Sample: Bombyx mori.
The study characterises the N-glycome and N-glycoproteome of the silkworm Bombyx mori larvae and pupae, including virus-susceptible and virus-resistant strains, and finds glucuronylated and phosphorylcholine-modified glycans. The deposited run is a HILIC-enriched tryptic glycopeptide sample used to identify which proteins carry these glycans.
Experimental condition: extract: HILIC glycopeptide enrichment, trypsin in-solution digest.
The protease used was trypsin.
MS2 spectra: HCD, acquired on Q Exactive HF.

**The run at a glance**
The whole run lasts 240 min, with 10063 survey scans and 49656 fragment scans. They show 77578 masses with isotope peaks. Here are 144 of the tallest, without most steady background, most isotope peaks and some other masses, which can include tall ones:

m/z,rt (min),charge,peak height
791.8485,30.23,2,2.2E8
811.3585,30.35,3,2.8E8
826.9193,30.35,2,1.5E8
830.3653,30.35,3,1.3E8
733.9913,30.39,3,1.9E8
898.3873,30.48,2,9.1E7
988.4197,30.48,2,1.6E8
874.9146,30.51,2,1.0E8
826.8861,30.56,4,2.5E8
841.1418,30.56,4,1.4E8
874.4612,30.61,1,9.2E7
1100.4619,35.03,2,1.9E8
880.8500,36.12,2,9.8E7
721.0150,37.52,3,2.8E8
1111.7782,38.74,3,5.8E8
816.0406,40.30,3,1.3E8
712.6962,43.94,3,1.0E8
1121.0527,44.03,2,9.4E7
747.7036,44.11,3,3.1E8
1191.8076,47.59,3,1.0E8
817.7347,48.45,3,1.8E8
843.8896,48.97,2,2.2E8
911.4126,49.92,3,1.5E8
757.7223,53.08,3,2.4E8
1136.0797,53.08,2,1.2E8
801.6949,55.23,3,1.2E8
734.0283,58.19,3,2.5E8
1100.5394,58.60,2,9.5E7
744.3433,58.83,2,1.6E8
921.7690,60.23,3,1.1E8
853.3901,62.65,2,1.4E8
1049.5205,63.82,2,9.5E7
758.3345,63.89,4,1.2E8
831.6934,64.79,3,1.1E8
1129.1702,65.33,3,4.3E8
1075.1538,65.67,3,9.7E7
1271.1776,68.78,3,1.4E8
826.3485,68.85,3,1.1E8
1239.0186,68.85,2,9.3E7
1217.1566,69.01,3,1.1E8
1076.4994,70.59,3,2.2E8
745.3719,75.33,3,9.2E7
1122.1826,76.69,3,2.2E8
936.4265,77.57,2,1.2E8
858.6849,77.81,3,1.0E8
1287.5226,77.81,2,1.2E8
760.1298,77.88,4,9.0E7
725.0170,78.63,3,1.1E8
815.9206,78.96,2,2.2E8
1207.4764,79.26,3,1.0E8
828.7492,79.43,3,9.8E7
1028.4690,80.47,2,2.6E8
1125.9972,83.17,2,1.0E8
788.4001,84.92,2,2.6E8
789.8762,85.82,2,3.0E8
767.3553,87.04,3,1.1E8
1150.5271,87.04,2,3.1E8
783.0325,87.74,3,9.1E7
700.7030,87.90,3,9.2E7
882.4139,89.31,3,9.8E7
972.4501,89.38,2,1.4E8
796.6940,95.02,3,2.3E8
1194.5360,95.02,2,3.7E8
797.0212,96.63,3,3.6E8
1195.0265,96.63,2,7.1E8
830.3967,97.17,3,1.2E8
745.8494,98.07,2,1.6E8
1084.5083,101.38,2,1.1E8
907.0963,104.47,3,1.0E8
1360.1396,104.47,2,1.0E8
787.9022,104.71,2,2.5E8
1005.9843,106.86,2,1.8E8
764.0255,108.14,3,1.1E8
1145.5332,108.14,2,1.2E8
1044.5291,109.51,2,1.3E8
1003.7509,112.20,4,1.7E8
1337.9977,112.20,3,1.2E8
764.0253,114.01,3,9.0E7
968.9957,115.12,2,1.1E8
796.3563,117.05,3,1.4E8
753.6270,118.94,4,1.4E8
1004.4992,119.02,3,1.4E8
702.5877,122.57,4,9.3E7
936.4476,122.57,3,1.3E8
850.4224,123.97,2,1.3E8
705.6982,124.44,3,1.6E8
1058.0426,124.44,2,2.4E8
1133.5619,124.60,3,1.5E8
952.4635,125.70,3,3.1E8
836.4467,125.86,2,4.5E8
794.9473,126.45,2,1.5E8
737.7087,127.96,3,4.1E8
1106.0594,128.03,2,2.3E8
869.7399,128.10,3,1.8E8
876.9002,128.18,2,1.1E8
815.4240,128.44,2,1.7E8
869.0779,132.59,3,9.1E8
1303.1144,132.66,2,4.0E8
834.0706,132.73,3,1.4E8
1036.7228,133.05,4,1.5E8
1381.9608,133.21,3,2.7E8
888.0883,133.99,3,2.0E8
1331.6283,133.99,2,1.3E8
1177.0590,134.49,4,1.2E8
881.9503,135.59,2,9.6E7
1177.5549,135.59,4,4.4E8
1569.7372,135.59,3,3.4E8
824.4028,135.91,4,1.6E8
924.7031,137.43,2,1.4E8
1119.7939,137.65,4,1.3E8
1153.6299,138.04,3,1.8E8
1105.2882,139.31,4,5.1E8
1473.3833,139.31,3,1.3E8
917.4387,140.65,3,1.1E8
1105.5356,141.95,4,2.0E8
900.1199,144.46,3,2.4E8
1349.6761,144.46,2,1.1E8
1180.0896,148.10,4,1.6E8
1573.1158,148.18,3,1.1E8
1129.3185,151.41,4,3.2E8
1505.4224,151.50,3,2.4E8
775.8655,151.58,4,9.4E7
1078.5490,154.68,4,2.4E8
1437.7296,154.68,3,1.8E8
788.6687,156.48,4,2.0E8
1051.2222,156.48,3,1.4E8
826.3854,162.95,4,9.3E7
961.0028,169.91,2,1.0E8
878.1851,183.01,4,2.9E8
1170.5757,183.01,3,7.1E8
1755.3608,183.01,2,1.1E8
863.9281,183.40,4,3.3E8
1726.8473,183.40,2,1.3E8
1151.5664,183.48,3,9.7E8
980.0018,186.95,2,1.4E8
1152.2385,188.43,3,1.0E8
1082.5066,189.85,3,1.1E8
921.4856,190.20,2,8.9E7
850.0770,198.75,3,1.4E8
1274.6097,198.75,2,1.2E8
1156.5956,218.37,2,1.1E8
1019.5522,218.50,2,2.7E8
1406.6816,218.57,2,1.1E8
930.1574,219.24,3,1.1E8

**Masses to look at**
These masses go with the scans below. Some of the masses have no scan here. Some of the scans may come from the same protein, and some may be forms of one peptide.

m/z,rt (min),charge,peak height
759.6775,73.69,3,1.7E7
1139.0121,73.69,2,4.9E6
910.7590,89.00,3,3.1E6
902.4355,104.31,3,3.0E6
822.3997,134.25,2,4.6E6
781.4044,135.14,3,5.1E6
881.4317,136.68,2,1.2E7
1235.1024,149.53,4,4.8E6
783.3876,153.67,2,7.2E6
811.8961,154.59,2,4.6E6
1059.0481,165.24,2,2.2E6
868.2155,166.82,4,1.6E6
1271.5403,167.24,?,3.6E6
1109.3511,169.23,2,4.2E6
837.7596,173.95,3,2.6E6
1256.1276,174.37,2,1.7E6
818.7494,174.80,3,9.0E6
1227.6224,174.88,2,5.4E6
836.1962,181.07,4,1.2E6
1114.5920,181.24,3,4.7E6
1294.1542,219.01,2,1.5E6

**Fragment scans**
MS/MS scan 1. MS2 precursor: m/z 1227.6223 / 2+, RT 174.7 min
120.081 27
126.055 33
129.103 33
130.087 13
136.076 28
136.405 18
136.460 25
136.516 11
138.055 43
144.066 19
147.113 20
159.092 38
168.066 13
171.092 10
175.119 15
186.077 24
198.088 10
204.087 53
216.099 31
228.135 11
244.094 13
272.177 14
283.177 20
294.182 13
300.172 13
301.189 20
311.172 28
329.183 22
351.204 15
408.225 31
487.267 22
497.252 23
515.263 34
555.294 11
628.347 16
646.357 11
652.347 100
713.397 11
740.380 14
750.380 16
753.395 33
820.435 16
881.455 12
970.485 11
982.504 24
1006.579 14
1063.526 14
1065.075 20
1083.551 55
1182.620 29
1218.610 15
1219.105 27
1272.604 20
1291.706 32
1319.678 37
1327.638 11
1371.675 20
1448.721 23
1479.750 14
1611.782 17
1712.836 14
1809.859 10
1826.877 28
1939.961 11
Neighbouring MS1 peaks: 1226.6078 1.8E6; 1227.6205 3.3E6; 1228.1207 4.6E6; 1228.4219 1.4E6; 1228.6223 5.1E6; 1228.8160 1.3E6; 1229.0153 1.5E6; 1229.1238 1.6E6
Fragment ions: F immonium at 120.08, y1-H2O at 129.10, y1-NH3 at 130.09, Y immonium at 136.08, y1 at 147.11, W immonium at 159.09, b3-H2O at 198.09, b3 at 216.10, int(IN) at 228.14, int(IW-CO) at 272.18, y2 at 294.18, int(IW) at 300.17, a4 at 301.19, b4-H2O at 311.17, b4 at 329.18, y3 at 351.20, y4 at 408.23, a5 at 487.27, b5-H2O at 497.25, b5 at 515.26, y5 at 555.29, b6 at 628.35, y6 at 652.35, y7 at 753.40, y8 at 881.46, y17(2+) at 970.49, y9 at 982.50, y18(2+) at 1063.53, y10 at 1083.55, y11 at 1182.62, parent-H2O(2+) at 1218.61, parent-NH3(2+) at 1219.11, b11 at 1272.60, y12 at 1319.68, b12 at 1371.68, y13 at 1448.72, y14 at 1611.78, y15 at 1712.84, y16-NH3 at 1809.86, y16 at 1826.88, y17 at 1939.96
Ranking:
  AGSIWINTYEHVTTQTPFGGFK (confident)
Source protein: Mitochondrial aldehyde dehydrogenase (692889, Q2F5Y9)

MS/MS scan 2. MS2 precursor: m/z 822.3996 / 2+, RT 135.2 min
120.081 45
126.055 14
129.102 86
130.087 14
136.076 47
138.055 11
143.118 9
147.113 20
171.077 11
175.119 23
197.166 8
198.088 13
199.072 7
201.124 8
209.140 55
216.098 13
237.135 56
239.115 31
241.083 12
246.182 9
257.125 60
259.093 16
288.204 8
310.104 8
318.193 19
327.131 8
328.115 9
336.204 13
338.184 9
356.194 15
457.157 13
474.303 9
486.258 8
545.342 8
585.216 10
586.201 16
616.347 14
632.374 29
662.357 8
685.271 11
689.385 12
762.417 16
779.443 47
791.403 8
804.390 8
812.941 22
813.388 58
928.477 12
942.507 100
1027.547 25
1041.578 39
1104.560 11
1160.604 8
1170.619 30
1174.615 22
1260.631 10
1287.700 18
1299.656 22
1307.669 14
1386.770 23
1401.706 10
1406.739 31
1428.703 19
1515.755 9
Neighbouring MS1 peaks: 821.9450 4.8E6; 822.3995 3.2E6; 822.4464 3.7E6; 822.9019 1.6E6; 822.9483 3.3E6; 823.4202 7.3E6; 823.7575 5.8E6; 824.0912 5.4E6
Fragment ions: F immonium at 120.08, Y immonium at 136.08, y1 at 175.12, b2-H2O at 198.09, b2-NH3 at 199.07, b2 at 216.10, int(EE-H2O) at 241.08, int(EE) at 259.09, y2 at 288.20, b3-H2O at 327.13, b3-NH3 at 328.12, b4-NH3 at 457.16, y4 at 474.30, y5 at 545.34, b5-H2O at 585.22, b5-NH3 at 586.20, y6 at 632.37, b6-NH3 at 685.27, y7-NH3 at 762.42, y7 at 779.44, y8 at 942.51, y9 at 1041.58, y10 at 1170.62, y11 at 1299.66, y12 at 1428.70
Ranking:
  QSEEEVYFSASVLR (confident)
Source protein: Mitochondrial aldehyde dehydrogenase (692889, Q2F5Y9)
Looks chimeric with: HVVFGNVVEGMEVVK, charge 2, m/z 821.94; its peaks: y1 at 147.11, b2 at 237.14, y2 at 246.18, b3 at 336.20, y6 at 662.36, y7 at 791.40, y11 at 1160.60, y12 at 1307.67, y13 at 1406.74

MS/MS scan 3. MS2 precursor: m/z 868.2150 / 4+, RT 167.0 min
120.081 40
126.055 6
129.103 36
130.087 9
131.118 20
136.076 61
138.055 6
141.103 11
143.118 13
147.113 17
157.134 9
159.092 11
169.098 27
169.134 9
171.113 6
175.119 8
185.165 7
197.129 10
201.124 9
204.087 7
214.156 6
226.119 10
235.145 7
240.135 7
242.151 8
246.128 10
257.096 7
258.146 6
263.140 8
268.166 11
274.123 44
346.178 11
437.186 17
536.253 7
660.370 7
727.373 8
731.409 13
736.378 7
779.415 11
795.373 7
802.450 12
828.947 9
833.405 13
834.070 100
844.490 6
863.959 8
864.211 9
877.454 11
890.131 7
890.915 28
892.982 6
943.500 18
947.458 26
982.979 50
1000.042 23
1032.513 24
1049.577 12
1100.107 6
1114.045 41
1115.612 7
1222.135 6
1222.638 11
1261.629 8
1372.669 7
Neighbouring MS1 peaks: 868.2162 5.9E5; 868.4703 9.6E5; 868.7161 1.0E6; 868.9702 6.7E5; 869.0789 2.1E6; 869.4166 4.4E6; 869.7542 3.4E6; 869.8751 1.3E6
Fragment ions: F immonium at 120.08, y1-H2O at 129.10, y1-NH3 at 130.09, y1 at 147.11, y2-NH3 at 201.12, int(AVA) at 242.15, int(TFP) at 346.18, b13-H2O(2+) at 727.37, b13(2+) at 736.38, y16(2+) at 779.42, b7 at 802.45, y17(2+) at 828.95, parent-NH3(4+) at 863.96, parent-NH3(4+) 13C at 864.21, y26(3+) at 890.13, y18(2+) at 892.98, y19(2+) at 943.50, y20(2+) at 1000.04, y21(2+) at 1049.58, y22(2+) at 1100.11, y24(2+) at 1222.14, y24(2+) 13C at 1222.64, b12 at 1372.67
Ranking:
  KTFPTINPQDETVITQVAEGDKADIDLAVAAAK (fairly confident)
Source protein: Mitochondrial aldehyde dehydrogenase (692889, Q2F5Y9)

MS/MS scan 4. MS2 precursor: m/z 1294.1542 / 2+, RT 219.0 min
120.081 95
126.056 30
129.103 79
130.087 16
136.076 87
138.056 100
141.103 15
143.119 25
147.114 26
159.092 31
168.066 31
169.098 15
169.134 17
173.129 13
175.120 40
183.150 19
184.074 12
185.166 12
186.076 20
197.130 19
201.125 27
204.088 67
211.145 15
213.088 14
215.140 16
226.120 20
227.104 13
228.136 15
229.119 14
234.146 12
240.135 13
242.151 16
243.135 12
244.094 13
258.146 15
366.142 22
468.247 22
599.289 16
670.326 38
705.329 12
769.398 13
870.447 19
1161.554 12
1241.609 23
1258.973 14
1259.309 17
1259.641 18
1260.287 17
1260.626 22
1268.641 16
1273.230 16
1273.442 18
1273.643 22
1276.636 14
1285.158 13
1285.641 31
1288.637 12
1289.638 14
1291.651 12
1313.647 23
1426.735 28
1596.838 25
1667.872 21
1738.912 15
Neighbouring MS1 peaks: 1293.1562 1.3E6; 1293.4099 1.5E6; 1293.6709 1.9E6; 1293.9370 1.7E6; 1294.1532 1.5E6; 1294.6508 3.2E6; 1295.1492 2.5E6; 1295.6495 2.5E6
Fragment ions: F immonium at 120.08, y1-H2O at 129.10, y1-NH3 at 130.09, Y immonium at 136.08, y1 at 147.11, y2 at 234.15, int(GLA) at 242.15, y4 at 468.25, y5 at 599.29, y6 at 670.33, y7 at 769.40, y8 at 870.45, b12 at 1161.55, parent-NH3(2+) at 1285.64, y12 at 1313.65, y13 at 1426.74, y15 at 1596.84, y16 at 1667.87, y17 at 1738.91
Ranking:
  ANDTNYGLAAGIITNDITVAMSFSK (confident)
Source protein: Mitochondrial aldehyde dehydrogenase (692889, Q2F5Y9)

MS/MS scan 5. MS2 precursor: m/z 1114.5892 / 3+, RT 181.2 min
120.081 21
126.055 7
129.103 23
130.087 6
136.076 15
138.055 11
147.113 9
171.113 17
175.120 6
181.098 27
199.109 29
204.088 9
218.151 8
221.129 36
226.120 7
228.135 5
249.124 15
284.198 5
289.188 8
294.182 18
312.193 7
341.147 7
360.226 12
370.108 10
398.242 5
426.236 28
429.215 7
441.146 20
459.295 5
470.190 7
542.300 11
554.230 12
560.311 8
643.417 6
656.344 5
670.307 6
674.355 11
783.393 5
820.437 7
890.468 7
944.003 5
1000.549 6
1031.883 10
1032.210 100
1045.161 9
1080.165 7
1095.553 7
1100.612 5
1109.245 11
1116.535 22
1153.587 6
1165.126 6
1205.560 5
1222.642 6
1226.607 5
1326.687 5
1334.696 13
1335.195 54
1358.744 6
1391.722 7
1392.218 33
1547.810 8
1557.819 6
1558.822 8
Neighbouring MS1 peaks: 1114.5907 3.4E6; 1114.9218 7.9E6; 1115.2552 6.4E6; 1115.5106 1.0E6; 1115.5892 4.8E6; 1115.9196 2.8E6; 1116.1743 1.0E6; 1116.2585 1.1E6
Fragment ions: F immonium at 120.08, y1-H2O at 129.10, y1-NH3 at 130.09, y1 at 147.11, y2 at 218.15, a2 at 221.13, b2 at 249.12, int(LAV) at 284.20, y3 at 289.19, int(PTI-H2O) at 294.18, int(PTI) at 312.19, int(PQD) at 341.15, y4 at 360.23, int(PTIN) at 426.24, b4-H2O at 429.22, y5 at 459.30, int(PQDE) at 470.19, b5-H2O at 542.30, b5 at 560.31, y7 at 643.42, b6-H2O at 656.34, int(PQDETV) at 670.31, b6 at 674.36, y17-NH3(2+) at 820.44, y26(2+) at 1334.70, y27(2+) at 1391.72, y16 at 1557.82, y16 13C at 1558.82
Ranking:
  TFPTINPQDETVITQVAEGDKADIDLAVAAAK (fairly confident)
Source protein: Mitochondrial aldehyde dehydrogenase (692889, Q2F5Y9)

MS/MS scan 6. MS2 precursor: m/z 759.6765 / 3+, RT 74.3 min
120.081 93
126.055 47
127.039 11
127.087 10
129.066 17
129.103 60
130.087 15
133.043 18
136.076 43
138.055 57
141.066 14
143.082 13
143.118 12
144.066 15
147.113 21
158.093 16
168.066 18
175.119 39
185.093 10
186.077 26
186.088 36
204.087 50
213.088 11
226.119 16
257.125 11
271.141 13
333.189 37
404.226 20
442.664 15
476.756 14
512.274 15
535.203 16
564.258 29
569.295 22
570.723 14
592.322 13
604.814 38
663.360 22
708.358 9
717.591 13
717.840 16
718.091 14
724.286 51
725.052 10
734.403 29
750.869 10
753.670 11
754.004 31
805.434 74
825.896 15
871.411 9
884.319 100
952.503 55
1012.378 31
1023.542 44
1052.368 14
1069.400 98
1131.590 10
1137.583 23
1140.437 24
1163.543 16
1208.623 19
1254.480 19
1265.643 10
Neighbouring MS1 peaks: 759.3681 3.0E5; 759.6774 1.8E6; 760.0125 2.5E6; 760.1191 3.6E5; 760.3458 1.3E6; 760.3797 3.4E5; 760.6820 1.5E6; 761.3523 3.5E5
Fragment ions: F immonium at 120.08, int(AG) at 129.07, C(cam) immonium at 133.04, b2 at 143.08, y1-NH3 at 158.09, y1 at 175.12, int(AN) at 186.09, int(ANA) at 257.13, b3 at 271.14, y3 at 333.19, y4 at 404.23, y7(2+) at 442.66, b10(2+) at 476.76, b11(2+) at 512.27, y9(2+) at 535.20, y5 at 564.26, b12(2+) at 569.30, y10(2+) at 570.72, b6 at 592.32, b13(2+) at 604.81, b7 at 663.36, y6 at 724.29, b8 at 734.40, parent-H2O(3+) at 753.67, parent-NH3(3+) at 754.00, b9 at 805.43, y7 at 884.32, b10 at 952.50, y8 at 1012.38, b11 at 1023.54, y9-NH3 at 1052.37, y9 at 1069.40, b12 at 1137.58, y10 at 1140.44, b13 at 1208.62, y11 at 1254.48, b14 at 1265.64
Ranking:
  AAQIAHAAAFANAGQC[Carbamidomethyl]C[Carbamidomethyl]C[Carbamidomethyl]AGTR (confident)
Source protein: Mitochondrial aldehyde dehydrogenase (692889, Q2F5Y9)

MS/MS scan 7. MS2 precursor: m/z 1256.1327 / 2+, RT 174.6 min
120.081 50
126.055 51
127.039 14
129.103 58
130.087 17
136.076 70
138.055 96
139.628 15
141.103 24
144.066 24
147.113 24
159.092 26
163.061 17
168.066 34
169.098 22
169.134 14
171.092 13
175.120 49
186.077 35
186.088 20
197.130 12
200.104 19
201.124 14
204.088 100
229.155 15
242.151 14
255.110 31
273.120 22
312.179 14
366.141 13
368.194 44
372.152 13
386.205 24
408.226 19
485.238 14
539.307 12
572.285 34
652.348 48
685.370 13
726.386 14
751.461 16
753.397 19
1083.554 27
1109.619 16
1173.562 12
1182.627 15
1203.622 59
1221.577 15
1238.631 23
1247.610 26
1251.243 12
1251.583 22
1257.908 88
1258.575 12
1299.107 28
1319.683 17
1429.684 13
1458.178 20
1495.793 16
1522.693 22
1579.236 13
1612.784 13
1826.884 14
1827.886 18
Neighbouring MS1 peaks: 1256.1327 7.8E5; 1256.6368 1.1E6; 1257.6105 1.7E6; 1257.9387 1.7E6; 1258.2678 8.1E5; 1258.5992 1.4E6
Compared with scan 1, the neutral mass is about 57.02 Da heavier. Recurring here: that scan's y1, y4, y6, y7, y10, y11, y12 and y16. Shifted by that mass: scan 1's b3 to 273.12, b4 to 386.21, b5 to 572.29, b6 to 685.37.
Fragment ions: F immonium at 120.08, y1-H2O at 129.10, y1-NH3 at 130.09, Y immonium at 136.08, y1 at 147.11, W immonium at 159.09, b2 at 186.09, b3-H2O at 255.11, b3 at 273.12, b4-H2O at 368.19, b4 at 386.21, y4 at 408.23, b5 at 572.29, y6 at 652.35, b6 at 685.37, y7 at 753.40, y10 at 1083.55, y11 at 1182.63, parent-NH3(2+) at 1247.61, y12 at 1319.68, b14-H2O at 1612.78, y16 at 1826.88, y16 13C at 1827.89
Ranking:
  [Carbamidomethyl]-AGSIWINTYEHVTTQTPFGGFK (leaning)
Source protein: Mitochondrial aldehyde dehydrogenase (692889, Q2F5Y9), if the peptide is right

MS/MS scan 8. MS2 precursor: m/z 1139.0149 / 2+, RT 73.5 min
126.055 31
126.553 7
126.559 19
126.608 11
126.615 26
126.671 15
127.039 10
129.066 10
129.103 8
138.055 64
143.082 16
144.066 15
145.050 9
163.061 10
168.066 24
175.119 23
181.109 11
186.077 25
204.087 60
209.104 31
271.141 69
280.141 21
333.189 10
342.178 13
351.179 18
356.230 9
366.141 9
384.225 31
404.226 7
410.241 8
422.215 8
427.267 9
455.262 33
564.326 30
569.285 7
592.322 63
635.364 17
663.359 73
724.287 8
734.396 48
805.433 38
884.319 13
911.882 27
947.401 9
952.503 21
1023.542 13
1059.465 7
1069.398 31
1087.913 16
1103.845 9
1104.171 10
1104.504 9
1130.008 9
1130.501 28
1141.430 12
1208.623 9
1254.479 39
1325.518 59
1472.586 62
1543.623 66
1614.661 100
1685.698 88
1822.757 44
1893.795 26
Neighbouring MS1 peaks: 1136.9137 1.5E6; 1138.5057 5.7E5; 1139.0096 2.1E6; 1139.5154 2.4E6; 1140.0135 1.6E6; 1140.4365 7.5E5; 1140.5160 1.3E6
Same neutral mass as scan 6, at another charge. The peaks in common include scan 6's b13, y1, y3, y4, y6, y7, y9 and y11.
Fragment ions: int(AG) at 129.07, b2 at 143.08, y1 at 175.12, int(AH-CO) at 181.11, int(AH) at 209.10, b3 at 271.14, int(AHA) at 280.14, y3 at 333.19, int(AHAA) at 351.18, a4 at 356.23, b4 at 384.23, y4 at 404.23, a5 at 427.27, b5 at 455.26, a6 at 564.33, b6 at 592.32, a7 at 635.36, b7 at 663.36, y6 at 724.29, b8 at 734.40, b9 at 805.43, y7 at 884.32, y17(2+) at 911.88, y18(2+) at 947.40, b10 at 952.50, b11 at 1023.54, y20-NH3(2+) at 1059.47, y9 at 1069.40, parent-H2O(2+) at 1130.01, parent-NH3(2+) at 1130.50, b13 at 1208.62, y11 at 1254.48, y12 at 1325.52, y13 at 1472.59, y14 at 1543.62, y15 at 1614.66, y16 at 1685.70, y17 at 1822.76, y18 at 1893.80
Ranking:
  AAQIAHAAAFANAGQC[Carbamidomethyl]C[Carbamidomethyl]C[Carbamidomethyl]AGTR (confident)
Source protein: Mitochondrial aldehyde dehydrogenase (692889, Q2F5Y9)

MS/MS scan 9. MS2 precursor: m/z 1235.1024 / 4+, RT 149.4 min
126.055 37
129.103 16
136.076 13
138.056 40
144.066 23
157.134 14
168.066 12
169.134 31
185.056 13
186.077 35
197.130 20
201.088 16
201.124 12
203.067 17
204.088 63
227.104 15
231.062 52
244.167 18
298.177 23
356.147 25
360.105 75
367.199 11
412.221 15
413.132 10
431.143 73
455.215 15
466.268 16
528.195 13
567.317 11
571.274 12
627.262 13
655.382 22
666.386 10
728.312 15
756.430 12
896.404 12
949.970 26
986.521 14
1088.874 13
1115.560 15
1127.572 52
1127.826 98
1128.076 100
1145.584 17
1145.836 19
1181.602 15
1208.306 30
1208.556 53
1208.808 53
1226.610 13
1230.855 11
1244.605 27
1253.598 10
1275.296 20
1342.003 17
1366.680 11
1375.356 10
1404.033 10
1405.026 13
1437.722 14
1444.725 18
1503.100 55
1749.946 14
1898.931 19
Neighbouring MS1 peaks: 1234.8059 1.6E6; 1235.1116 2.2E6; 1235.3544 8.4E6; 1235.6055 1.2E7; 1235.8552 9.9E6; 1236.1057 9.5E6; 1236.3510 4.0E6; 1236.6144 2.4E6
Fragment ions: -
Ranking: none found

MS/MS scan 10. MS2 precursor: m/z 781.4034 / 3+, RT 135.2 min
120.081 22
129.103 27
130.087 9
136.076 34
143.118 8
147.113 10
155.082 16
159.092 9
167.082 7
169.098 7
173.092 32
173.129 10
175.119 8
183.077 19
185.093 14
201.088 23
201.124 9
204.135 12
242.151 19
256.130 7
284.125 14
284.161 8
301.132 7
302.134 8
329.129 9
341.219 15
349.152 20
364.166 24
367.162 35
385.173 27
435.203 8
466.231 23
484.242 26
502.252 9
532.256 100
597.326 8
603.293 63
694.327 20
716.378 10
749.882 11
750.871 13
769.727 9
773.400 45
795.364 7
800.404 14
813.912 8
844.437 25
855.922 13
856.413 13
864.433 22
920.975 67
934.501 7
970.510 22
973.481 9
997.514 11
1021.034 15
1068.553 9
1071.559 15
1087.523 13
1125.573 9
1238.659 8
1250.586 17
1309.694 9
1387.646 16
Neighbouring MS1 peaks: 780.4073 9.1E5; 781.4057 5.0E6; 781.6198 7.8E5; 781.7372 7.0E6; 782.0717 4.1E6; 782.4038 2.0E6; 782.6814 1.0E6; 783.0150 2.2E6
Fragment ions: y1-H2O at 129.10, y1-NH3 at 130.09, Y immonium at 136.08, y1 at 147.11, int(AP) at 169.10, a2 at 173.09, int(TV-CO) at 173.13, b2-H2O at 183.08, b2 at 201.09, int(TV) at 201.12, y2 at 204.14, int(LQ) at 242.15, b3-H2O at 284.13, int(HY) at 301.13, b3 at 302.13, int(PAC[Carbamidomethyl]) at 329.13, int(VLQ) at 341.22, y3 at 364.17, b4-H2O at 385.17, y4 at 435.20, b5-H2O at 484.24, b5 at 502.25, y5 at 532.26, b6-H2O at 597.33, y6 at 603.29, y13(2+) at 694.33, y7 at 716.38, b13(2+) at 749.88, y14(2+) at 750.87, y8 at 773.40, y15(2+) at 800.40, b15(2+) at 813.91, y9 at 844.44, y16-NH3(2+) at 855.92, y16(2+) at 864.43, y17(2+) at 920.98, y18(2+) at 970.51, y10 at 973.48, y19(2+) at 1021.03, y20(2+) at 1071.56, y11 at 1087.52, y12 at 1250.59, y13 at 1387.65
Ranking:
  EATTVLQVIHYNEAGIAPAC[Carbamidomethyl]GK (confident)
Source protein: Translin (Q2F5K2)

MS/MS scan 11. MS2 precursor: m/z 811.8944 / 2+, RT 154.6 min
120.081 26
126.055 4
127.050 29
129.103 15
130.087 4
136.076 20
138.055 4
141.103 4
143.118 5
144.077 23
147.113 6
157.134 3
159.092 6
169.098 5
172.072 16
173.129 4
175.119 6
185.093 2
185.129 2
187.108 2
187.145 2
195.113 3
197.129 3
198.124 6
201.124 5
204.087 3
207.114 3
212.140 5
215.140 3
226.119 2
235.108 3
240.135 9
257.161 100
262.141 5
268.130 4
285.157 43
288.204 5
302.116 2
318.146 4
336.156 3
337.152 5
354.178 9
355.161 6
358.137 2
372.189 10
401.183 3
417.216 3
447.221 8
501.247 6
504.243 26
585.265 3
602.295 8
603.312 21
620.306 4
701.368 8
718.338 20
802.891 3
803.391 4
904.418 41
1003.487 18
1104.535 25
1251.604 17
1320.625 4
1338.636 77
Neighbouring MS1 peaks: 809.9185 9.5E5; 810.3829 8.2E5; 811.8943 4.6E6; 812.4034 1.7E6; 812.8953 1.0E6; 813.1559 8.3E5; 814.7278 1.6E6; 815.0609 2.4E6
Fragment ions: F immonium at 120.08, y1-H2O at 129.10, y1-NH3 at 130.09, a1 at 144.08, y1 at 147.11, W immonium at 159.09, b1 at 172.07, int(IS-CO) at 173.13, int(IS) at 201.12, int(SF-CO) at 207.11, int(SF) at 235.11, a2 at 257.16, y2 at 262.14, b2-NH3 at 268.13, b2 at 285.16, int(WD) at 302.12, int(SFT-H2O) at 318.15, int(SFT) at 336.16, b3-H2O at 354.18, b3-NH3 at 355.16, int(GGQD) at 358.14, b3 at 372.19, int(VWD) at 401.18, y4 at 447.22, b4-H2O at 501.25, y5 at 504.24, b5-H2O at 602.30, y6 at 603.31, b5 at 620.31, b6-H2O at 701.37, y7 at 718.34, parent-H2O(2+) at 802.89, parent-H2O(2+) 13C at 803.39, y8 at 904.42, y9 at 1003.49, y10 at 1104.54, y11 at 1251.60, y12-H2O at 1320.63, y12 at 1338.64
Ranking:
  [Carbamidomethyl]-NISFTVWDVGGQDK (leaning)
Source protein: ADP-ribosylation factor (778456, Q2F6C7), if the peptide is right

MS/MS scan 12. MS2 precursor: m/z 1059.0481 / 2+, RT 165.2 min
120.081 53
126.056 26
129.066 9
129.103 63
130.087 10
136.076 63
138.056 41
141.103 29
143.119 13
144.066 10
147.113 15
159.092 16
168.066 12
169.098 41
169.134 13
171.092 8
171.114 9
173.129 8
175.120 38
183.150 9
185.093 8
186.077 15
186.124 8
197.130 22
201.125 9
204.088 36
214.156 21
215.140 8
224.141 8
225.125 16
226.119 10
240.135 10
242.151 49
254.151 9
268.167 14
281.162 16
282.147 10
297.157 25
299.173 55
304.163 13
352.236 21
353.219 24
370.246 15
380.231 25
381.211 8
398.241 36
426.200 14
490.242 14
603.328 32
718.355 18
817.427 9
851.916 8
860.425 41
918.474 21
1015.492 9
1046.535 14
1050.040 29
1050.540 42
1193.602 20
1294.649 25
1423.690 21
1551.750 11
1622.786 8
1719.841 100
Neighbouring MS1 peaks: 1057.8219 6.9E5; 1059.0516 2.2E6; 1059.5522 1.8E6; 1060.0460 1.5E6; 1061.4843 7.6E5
Fragment ions: F immonium at 120.08, int(PA-CO) at 141.10, int(LG-CO) at 143.12, W immonium at 159.09, int(PA) at 169.10, int(VP-CO) at 169.13, int(LG) at 171.11, int(TV-CO) at 173.13, y1 at 175.12, int(VP) at 197.13, int(TV) at 201.13, a2 at 214.16, b2-H2O at 224.14, b2-NH3 at 225.13, b2 at 242.15, int(GVP) at 254.15, int(VPA) at 268.17, b3-H2O at 281.16, b3-NH3 at 282.15, int(PAQ) at 297.16, b3 at 299.17, y2 at 304.16, a4 at 370.25, b4-H2O at 380.23, b4-NH3 at 381.21, b4 at 398.24, int(PAQE) at 426.20, y3 at 490.24, y4 at 603.33, y5 at 718.36, y6 at 817.43, y14-NH3(2+) at 851.92, y14(2+) at 860.43, y7 at 918.47, y8 at 1046.54, parent-H2O(2+) at 1050.04, parent-H2O(2+) 13C at 1050.54, y9 at 1193.60, y10 at 1294.65, y11 at 1423.69, y12 at 1551.75, y13 at 1622.79, y14 at 1719.84
Ranking:
  QLGVPAQETFQTVDLWER (confident)
Source protein: Transgelin (732906, Q1HQ70)

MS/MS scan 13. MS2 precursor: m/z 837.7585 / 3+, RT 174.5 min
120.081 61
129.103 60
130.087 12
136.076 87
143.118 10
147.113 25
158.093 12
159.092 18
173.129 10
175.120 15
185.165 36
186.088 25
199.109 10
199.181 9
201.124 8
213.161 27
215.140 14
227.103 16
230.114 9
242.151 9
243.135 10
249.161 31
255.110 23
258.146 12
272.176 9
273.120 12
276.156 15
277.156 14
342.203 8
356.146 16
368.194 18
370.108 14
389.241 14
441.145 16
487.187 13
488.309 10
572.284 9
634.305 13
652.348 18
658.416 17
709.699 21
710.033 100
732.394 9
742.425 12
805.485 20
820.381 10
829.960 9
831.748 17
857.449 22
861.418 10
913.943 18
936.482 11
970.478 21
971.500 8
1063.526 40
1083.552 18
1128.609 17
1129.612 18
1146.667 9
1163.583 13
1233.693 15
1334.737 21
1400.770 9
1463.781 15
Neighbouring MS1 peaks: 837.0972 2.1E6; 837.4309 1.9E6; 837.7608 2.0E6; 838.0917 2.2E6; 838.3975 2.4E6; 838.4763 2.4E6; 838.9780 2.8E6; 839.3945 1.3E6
Fragment ions: F immonium at 120.08, y1-H2O at 129.10, y1-NH3 at 130.09, Y immonium at 136.08, y1 at 147.11, a2 at 158.09, W immonium at 159.09, b2 at 186.09, b3-H2O at 255.11, int(GSI) at 258.15, b3 at 273.12, y2-NH3 at 277.16, b4-H2O at 368.19, b5 at 572.28, y6 at 652.35, parent-H2O(3+) at 831.75, y16(2+) at 913.94, y17(2+) at 970.48, b9 at 1063.53, y10 at 1083.55, y20(2+) at 1163.58
Ranking:
  [Carbamidomethyl]-AGSIWINTYEHVTTQTPFGGFK (doubtful)
Source protein: Mitochondrial aldehyde dehydrogenase (692889, Q2F5Y9), if the peptide is right

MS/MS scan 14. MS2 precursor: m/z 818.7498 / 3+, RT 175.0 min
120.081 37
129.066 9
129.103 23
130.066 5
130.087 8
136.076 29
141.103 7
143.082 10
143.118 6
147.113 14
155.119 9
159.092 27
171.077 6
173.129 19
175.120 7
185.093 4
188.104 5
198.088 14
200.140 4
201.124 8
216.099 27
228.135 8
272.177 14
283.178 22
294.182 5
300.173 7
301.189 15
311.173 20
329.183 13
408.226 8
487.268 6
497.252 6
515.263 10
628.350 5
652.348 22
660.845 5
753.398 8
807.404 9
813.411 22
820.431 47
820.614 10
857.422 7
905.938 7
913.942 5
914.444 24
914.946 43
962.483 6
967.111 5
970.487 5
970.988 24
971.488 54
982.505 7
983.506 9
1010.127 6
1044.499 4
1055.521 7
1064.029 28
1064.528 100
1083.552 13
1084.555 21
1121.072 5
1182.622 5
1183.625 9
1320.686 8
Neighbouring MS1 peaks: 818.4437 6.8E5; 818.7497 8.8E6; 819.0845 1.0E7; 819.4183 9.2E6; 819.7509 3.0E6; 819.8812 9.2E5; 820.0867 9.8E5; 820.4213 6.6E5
The same neutral mass as scan 1, at another charge and at about the same time. Recurring here: that scan's y2, y4, y6, y7, y9, y10, y11 and y17(2+).
Fragment ions: F immonium at 120.08, b2 at 129.07, y1-H2O at 129.10, y1-NH3 at 130.09, Y immonium at 136.08, y1 at 147.11, W immonium at 159.09, a3 at 188.10, b3-H2O at 198.09, b3 at 216.10, y2 at 294.18, a4 at 301.19, b4-H2O at 311.17, b4 at 329.18, y4 at 408.23, a5 at 487.27, b5-H2O at 497.25, b5 at 515.26, b6 at 628.35, y6 at 652.35, y7 at 753.40, y16(2+) at 913.94, y17(2+) at 970.49, y9 at 982.51, y10 at 1083.55, y11 at 1182.62
Ranking:
  AGSIWINTYEHVTTQTPFGGFK (confident)
Source protein: Mitochondrial aldehyde dehydrogenase (692889, Q2F5Y9)

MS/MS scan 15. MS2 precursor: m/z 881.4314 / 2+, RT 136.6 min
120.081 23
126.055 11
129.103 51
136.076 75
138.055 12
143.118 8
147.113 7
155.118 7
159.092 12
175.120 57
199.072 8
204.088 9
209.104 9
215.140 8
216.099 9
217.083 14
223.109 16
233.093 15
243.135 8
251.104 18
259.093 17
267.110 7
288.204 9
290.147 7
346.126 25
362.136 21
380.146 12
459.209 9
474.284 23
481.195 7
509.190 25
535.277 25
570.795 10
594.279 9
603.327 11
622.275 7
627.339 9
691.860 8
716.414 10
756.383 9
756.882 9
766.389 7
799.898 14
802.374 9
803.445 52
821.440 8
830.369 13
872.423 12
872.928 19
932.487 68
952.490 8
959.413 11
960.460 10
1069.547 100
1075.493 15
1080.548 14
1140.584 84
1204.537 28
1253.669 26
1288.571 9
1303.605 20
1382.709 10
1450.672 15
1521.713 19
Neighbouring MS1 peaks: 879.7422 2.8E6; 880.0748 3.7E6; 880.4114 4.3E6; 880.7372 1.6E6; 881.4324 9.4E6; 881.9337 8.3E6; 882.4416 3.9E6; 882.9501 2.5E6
Fragment ions: Y immonium at 136.08, W immonium at 159.09, y1 at 175.12, int(SE-H2O) at 199.07, int(AH) at 209.10, int(EL-CO) at 215.14, int(SE) at 217.08, a2 at 223.11, b2-H2O at 233.09, int(EL) at 243.14, b2 at 251.10, int(EE) at 259.09, int(HE) at 267.11, y2 at 288.20, int(SEE) at 346.13, b3-H2O at 362.14, b3 at 380.15, int(SEEL) at 459.21, y3 at 474.28, a4 at 481.20, b4 at 509.19, y8(2+) at 535.28, y9(2+) at 570.80, a5 at 594.28, y4 at 603.33, b5 at 622.28, y10(2+) at 627.34, y11(2+) at 691.86, y5 at 716.41, y12(2+) at 756.38, y12(2+) 13C at 756.88, y13(2+) at 799.90, a7 at 802.37, y6 at 803.45, b7 at 830.37, parent-H2O(2+) at 872.42, parent-H2O(2+) 13C at 872.93, y7 at 932.49, b8 at 959.41, y8 at 1069.55, y9 at 1140.58, y10 at 1253.67, b11 at 1288.57, y11 at 1382.71
Ranking:
  YSEELAHESLEWIR (confident)
Source protein: Transgelin (732906, Q1HQ70)
Looks chimeric with: KLAFVEDELEVAEDR, charge 2, m/z 881.95; its peaks: y2 at 290.15, y9 at 1075.49, y10 at 1204.54, y11 at 1303.61, y12 at 1450.67, y13 at 1521.71

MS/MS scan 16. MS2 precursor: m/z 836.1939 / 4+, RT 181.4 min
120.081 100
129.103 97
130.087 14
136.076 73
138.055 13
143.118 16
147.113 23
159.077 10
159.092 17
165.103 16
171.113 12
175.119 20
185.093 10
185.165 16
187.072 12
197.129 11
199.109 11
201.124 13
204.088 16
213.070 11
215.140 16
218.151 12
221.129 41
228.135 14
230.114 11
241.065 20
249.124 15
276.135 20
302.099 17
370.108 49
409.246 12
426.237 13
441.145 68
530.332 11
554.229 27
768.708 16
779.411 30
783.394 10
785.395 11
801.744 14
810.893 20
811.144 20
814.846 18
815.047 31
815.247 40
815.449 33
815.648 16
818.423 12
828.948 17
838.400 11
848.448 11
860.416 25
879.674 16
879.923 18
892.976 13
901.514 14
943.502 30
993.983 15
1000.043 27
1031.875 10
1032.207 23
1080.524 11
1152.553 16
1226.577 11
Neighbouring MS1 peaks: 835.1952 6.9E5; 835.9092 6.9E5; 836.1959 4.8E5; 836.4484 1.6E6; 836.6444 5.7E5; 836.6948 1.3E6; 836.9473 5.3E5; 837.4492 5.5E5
The same neutral mass as scan 5, at another charge and at about the same time. Shared peaks include that scan's b2, y1 and y2.
Fragment ions: F immonium at 120.08, y1-H2O at 129.10, y1-NH3 at 130.09, y1 at 147.11, y2-NH3 at 201.12, y2 at 218.15, a2 at 221.13, b2 at 249.12, int(EGD) at 302.10, int(PTIN) at 426.24, y6 at 530.33, y16(2+) at 779.41, y17(2+) at 828.95, y18(2+) at 892.98, y19(2+) at 943.50, y20(2+) at 1000.04, y30(3+) at 1031.88, y30(3+) 13C at 1032.21, b11-H2O at 1226.58
Ranking:
  TFPTINPQDETVITQVAEGDKADIDLAVAAAK (fairly confident)
Source protein: Mitochondrial aldehyde dehydrogenase (692889, Q2F5Y9)

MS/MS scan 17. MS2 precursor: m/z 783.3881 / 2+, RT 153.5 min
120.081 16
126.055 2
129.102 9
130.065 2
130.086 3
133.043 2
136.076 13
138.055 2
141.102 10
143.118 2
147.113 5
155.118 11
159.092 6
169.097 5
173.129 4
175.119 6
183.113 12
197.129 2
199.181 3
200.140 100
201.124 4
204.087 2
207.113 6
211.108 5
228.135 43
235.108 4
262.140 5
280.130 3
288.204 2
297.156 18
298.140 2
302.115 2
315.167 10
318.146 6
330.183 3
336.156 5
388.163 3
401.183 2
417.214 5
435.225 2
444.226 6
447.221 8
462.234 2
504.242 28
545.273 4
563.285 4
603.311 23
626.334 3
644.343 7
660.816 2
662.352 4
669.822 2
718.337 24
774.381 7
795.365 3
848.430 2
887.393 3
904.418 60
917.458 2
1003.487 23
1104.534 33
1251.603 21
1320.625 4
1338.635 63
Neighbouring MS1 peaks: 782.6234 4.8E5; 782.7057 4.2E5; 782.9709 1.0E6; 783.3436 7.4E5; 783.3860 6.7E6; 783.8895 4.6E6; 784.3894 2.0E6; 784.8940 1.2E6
Fragment ions: F immonium at 120.08, y1-H2O at 129.10, y1-NH3 at 130.09, y1 at 147.11, W immonium at 159.09, int(IS-CO) at 173.13, int(IS-H2O) at 183.11, a2 at 200.14, int(IS) at 201.12, int(SF-CO) at 207.11, b2-NH3 at 211.11, b2 at 228.14, int(SF) at 235.11, y2 at 262.14, b3-H2O at 297.16, b3-NH3 at 298.14, int(WD) at 302.12, b3 at 315.17, int(SFT-H2O) at 318.15, int(SFT) at 336.16, int(VWD) at 401.18, int(SFTV) at 435.23, b4-H2O at 444.23, y4 at 447.22, b4 at 462.23, y5 at 504.24, b5-H2O at 545.27, b5 at 563.29, y6 at 603.31, b6-H2O at 644.34, y12-H2O(2+) at 660.82, b6 at 662.35, y12(2+) at 669.82, y7 at 718.34, parent-H2O(2+) at 774.38, b7 at 848.43, y8-NH3 at 887.39, y8 at 904.42, y9 at 1003.49, y10 at 1104.53, y11 at 1251.60, y12-H2O at 1320.63, y12 at 1338.64
Ranking:
  NISFTVWDVGGQDK (confident)
Source protein: ADP-ribosylation factor (778456, Q2F6C7)

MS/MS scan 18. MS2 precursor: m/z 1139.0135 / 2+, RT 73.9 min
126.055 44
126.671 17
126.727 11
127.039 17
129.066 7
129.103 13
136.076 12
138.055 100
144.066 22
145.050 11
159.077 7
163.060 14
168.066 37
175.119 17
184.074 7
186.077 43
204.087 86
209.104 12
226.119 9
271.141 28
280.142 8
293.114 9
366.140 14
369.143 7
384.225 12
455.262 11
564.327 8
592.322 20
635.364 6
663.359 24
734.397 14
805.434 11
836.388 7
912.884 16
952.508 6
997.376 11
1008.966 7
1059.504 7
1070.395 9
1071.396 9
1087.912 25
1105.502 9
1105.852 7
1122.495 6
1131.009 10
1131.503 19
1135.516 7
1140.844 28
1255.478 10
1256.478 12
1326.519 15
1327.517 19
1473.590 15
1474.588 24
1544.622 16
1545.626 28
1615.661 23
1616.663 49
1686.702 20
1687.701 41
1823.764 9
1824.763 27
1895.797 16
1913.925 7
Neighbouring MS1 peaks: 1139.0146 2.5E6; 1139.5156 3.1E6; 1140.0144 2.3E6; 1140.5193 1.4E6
The same precursor as scan 8 and at about the same time. Shared peaks include scan 8's b4, b5, b6, b7, b8, b9, b10 and y1.
Fragment ions: y1 at 175.12, b3 at 271.14, b4 at 384.23, b5 at 455.26, a6 at 564.33, b6 at 592.32, a7 at 635.36, b7 at 663.36, b8 at 734.40, b9 at 805.43, b10 at 952.51
Ranking:
  AAQIAHAAAFANAGQC[Carbamidomethyl]C[Carbamidomethyl]C[Carbamidomethyl]AGTR (fairly confident)
Source protein: Mitochondrial aldehyde dehydrogenase (692889, Q2F5Y9)

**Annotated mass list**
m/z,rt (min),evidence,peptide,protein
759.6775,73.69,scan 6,AAQIAHAAAFANAGQC[Carbamidomethyl]C[Carbamidomethyl]C[Carbamidomethyl]AGTR,Mitochondrial aldehyde dehydrogenase (Q2F5Y9)
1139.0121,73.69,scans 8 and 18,AAQIAHAAAFANAGQC[Carbamidomethyl]C[Carbamidomethyl]C[Carbamidomethyl]AGTR,Mitochondrial aldehyde dehydrogenase (Q2F5Y9)
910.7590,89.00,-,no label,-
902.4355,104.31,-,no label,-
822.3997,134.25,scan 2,QSEEEVYFSASVLR,Mitochondrial aldehyde dehydrogenase (Q2F5Y9)
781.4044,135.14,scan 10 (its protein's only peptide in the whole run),EATTVLQVIHYNEAGIAPAC[Carbamidomethyl]GK,Translin (Q2F5K2) (rests on one peptide)
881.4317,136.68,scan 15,YSEELAHESLEWIR,Transgelin (Q1HQ70)
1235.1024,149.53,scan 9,no label,-
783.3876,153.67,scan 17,NISFTVWDVGGQDK,ADP-ribosylation factor (Q2F6C7)
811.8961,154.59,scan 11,[Carbamidomethyl]-NISFTVWDVGGQDK (uncertain),"ADP-ribosylation factor (Q2F6C7), if the peptide is right"
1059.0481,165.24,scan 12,QLGVPAQETFQTVDLWER,Transgelin (Q1HQ70)
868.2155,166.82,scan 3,KTFPTINPQDETVITQVAEGDKADIDLAVAAAK,Mitochondrial aldehyde dehydrogenase (Q2F5Y9)
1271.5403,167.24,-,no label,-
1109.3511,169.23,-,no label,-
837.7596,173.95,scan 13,[Carbamidomethyl]-AGSIWINTYEHVTTQTPFGGFK (only a guess),"Mitochondrial aldehyde dehydrogenase (Q2F5Y9), if the peptide is right"
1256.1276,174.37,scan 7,[Carbamidomethyl]-AGSIWINTYEHVTTQTPFGGFK (uncertain),"Mitochondrial aldehyde dehydrogenase (Q2F5Y9), if the peptide is right"
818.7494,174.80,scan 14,AGSIWINTYEHVTTQTPFGGFK,Mitochondrial aldehyde dehydrogenase (Q2F5Y9)
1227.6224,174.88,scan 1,AGSIWINTYEHVTTQTPFGGFK,Mitochondrial aldehyde dehydrogenase (Q2F5Y9)
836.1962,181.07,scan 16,TFPTINPQDETVITQVAEGDKADIDLAVAAAK,Mitochondrial aldehyde dehydrogenase (Q2F5Y9)
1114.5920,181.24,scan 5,TFPTINPQDETVITQVAEGDKADIDLAVAAAK,Mitochondrial aldehyde dehydrogenase (Q2F5Y9)
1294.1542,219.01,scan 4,ANDTNYGLAAGIITNDITVAMSFSK,Mitochondrial aldehyde dehydrogenase (Q2F5Y9)

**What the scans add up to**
- Scans 1, 2, 3, 4, 5, 6, 8, 14, 16 and 18: 6 peptides of Mitochondrial aldehyde dehydrogenase (692889, Q2F5Y9). These scans cover residues 24-56, 105-118, 274-295, 407-431 and 435-456 of its 488 residues. Scans 7 and 13 may belong here too.
- Scans 12 and 15: 2 peptides of Transgelin (732906, Q1HQ70). These scans cover residues 23-36 and 99-116 of its 188 residues.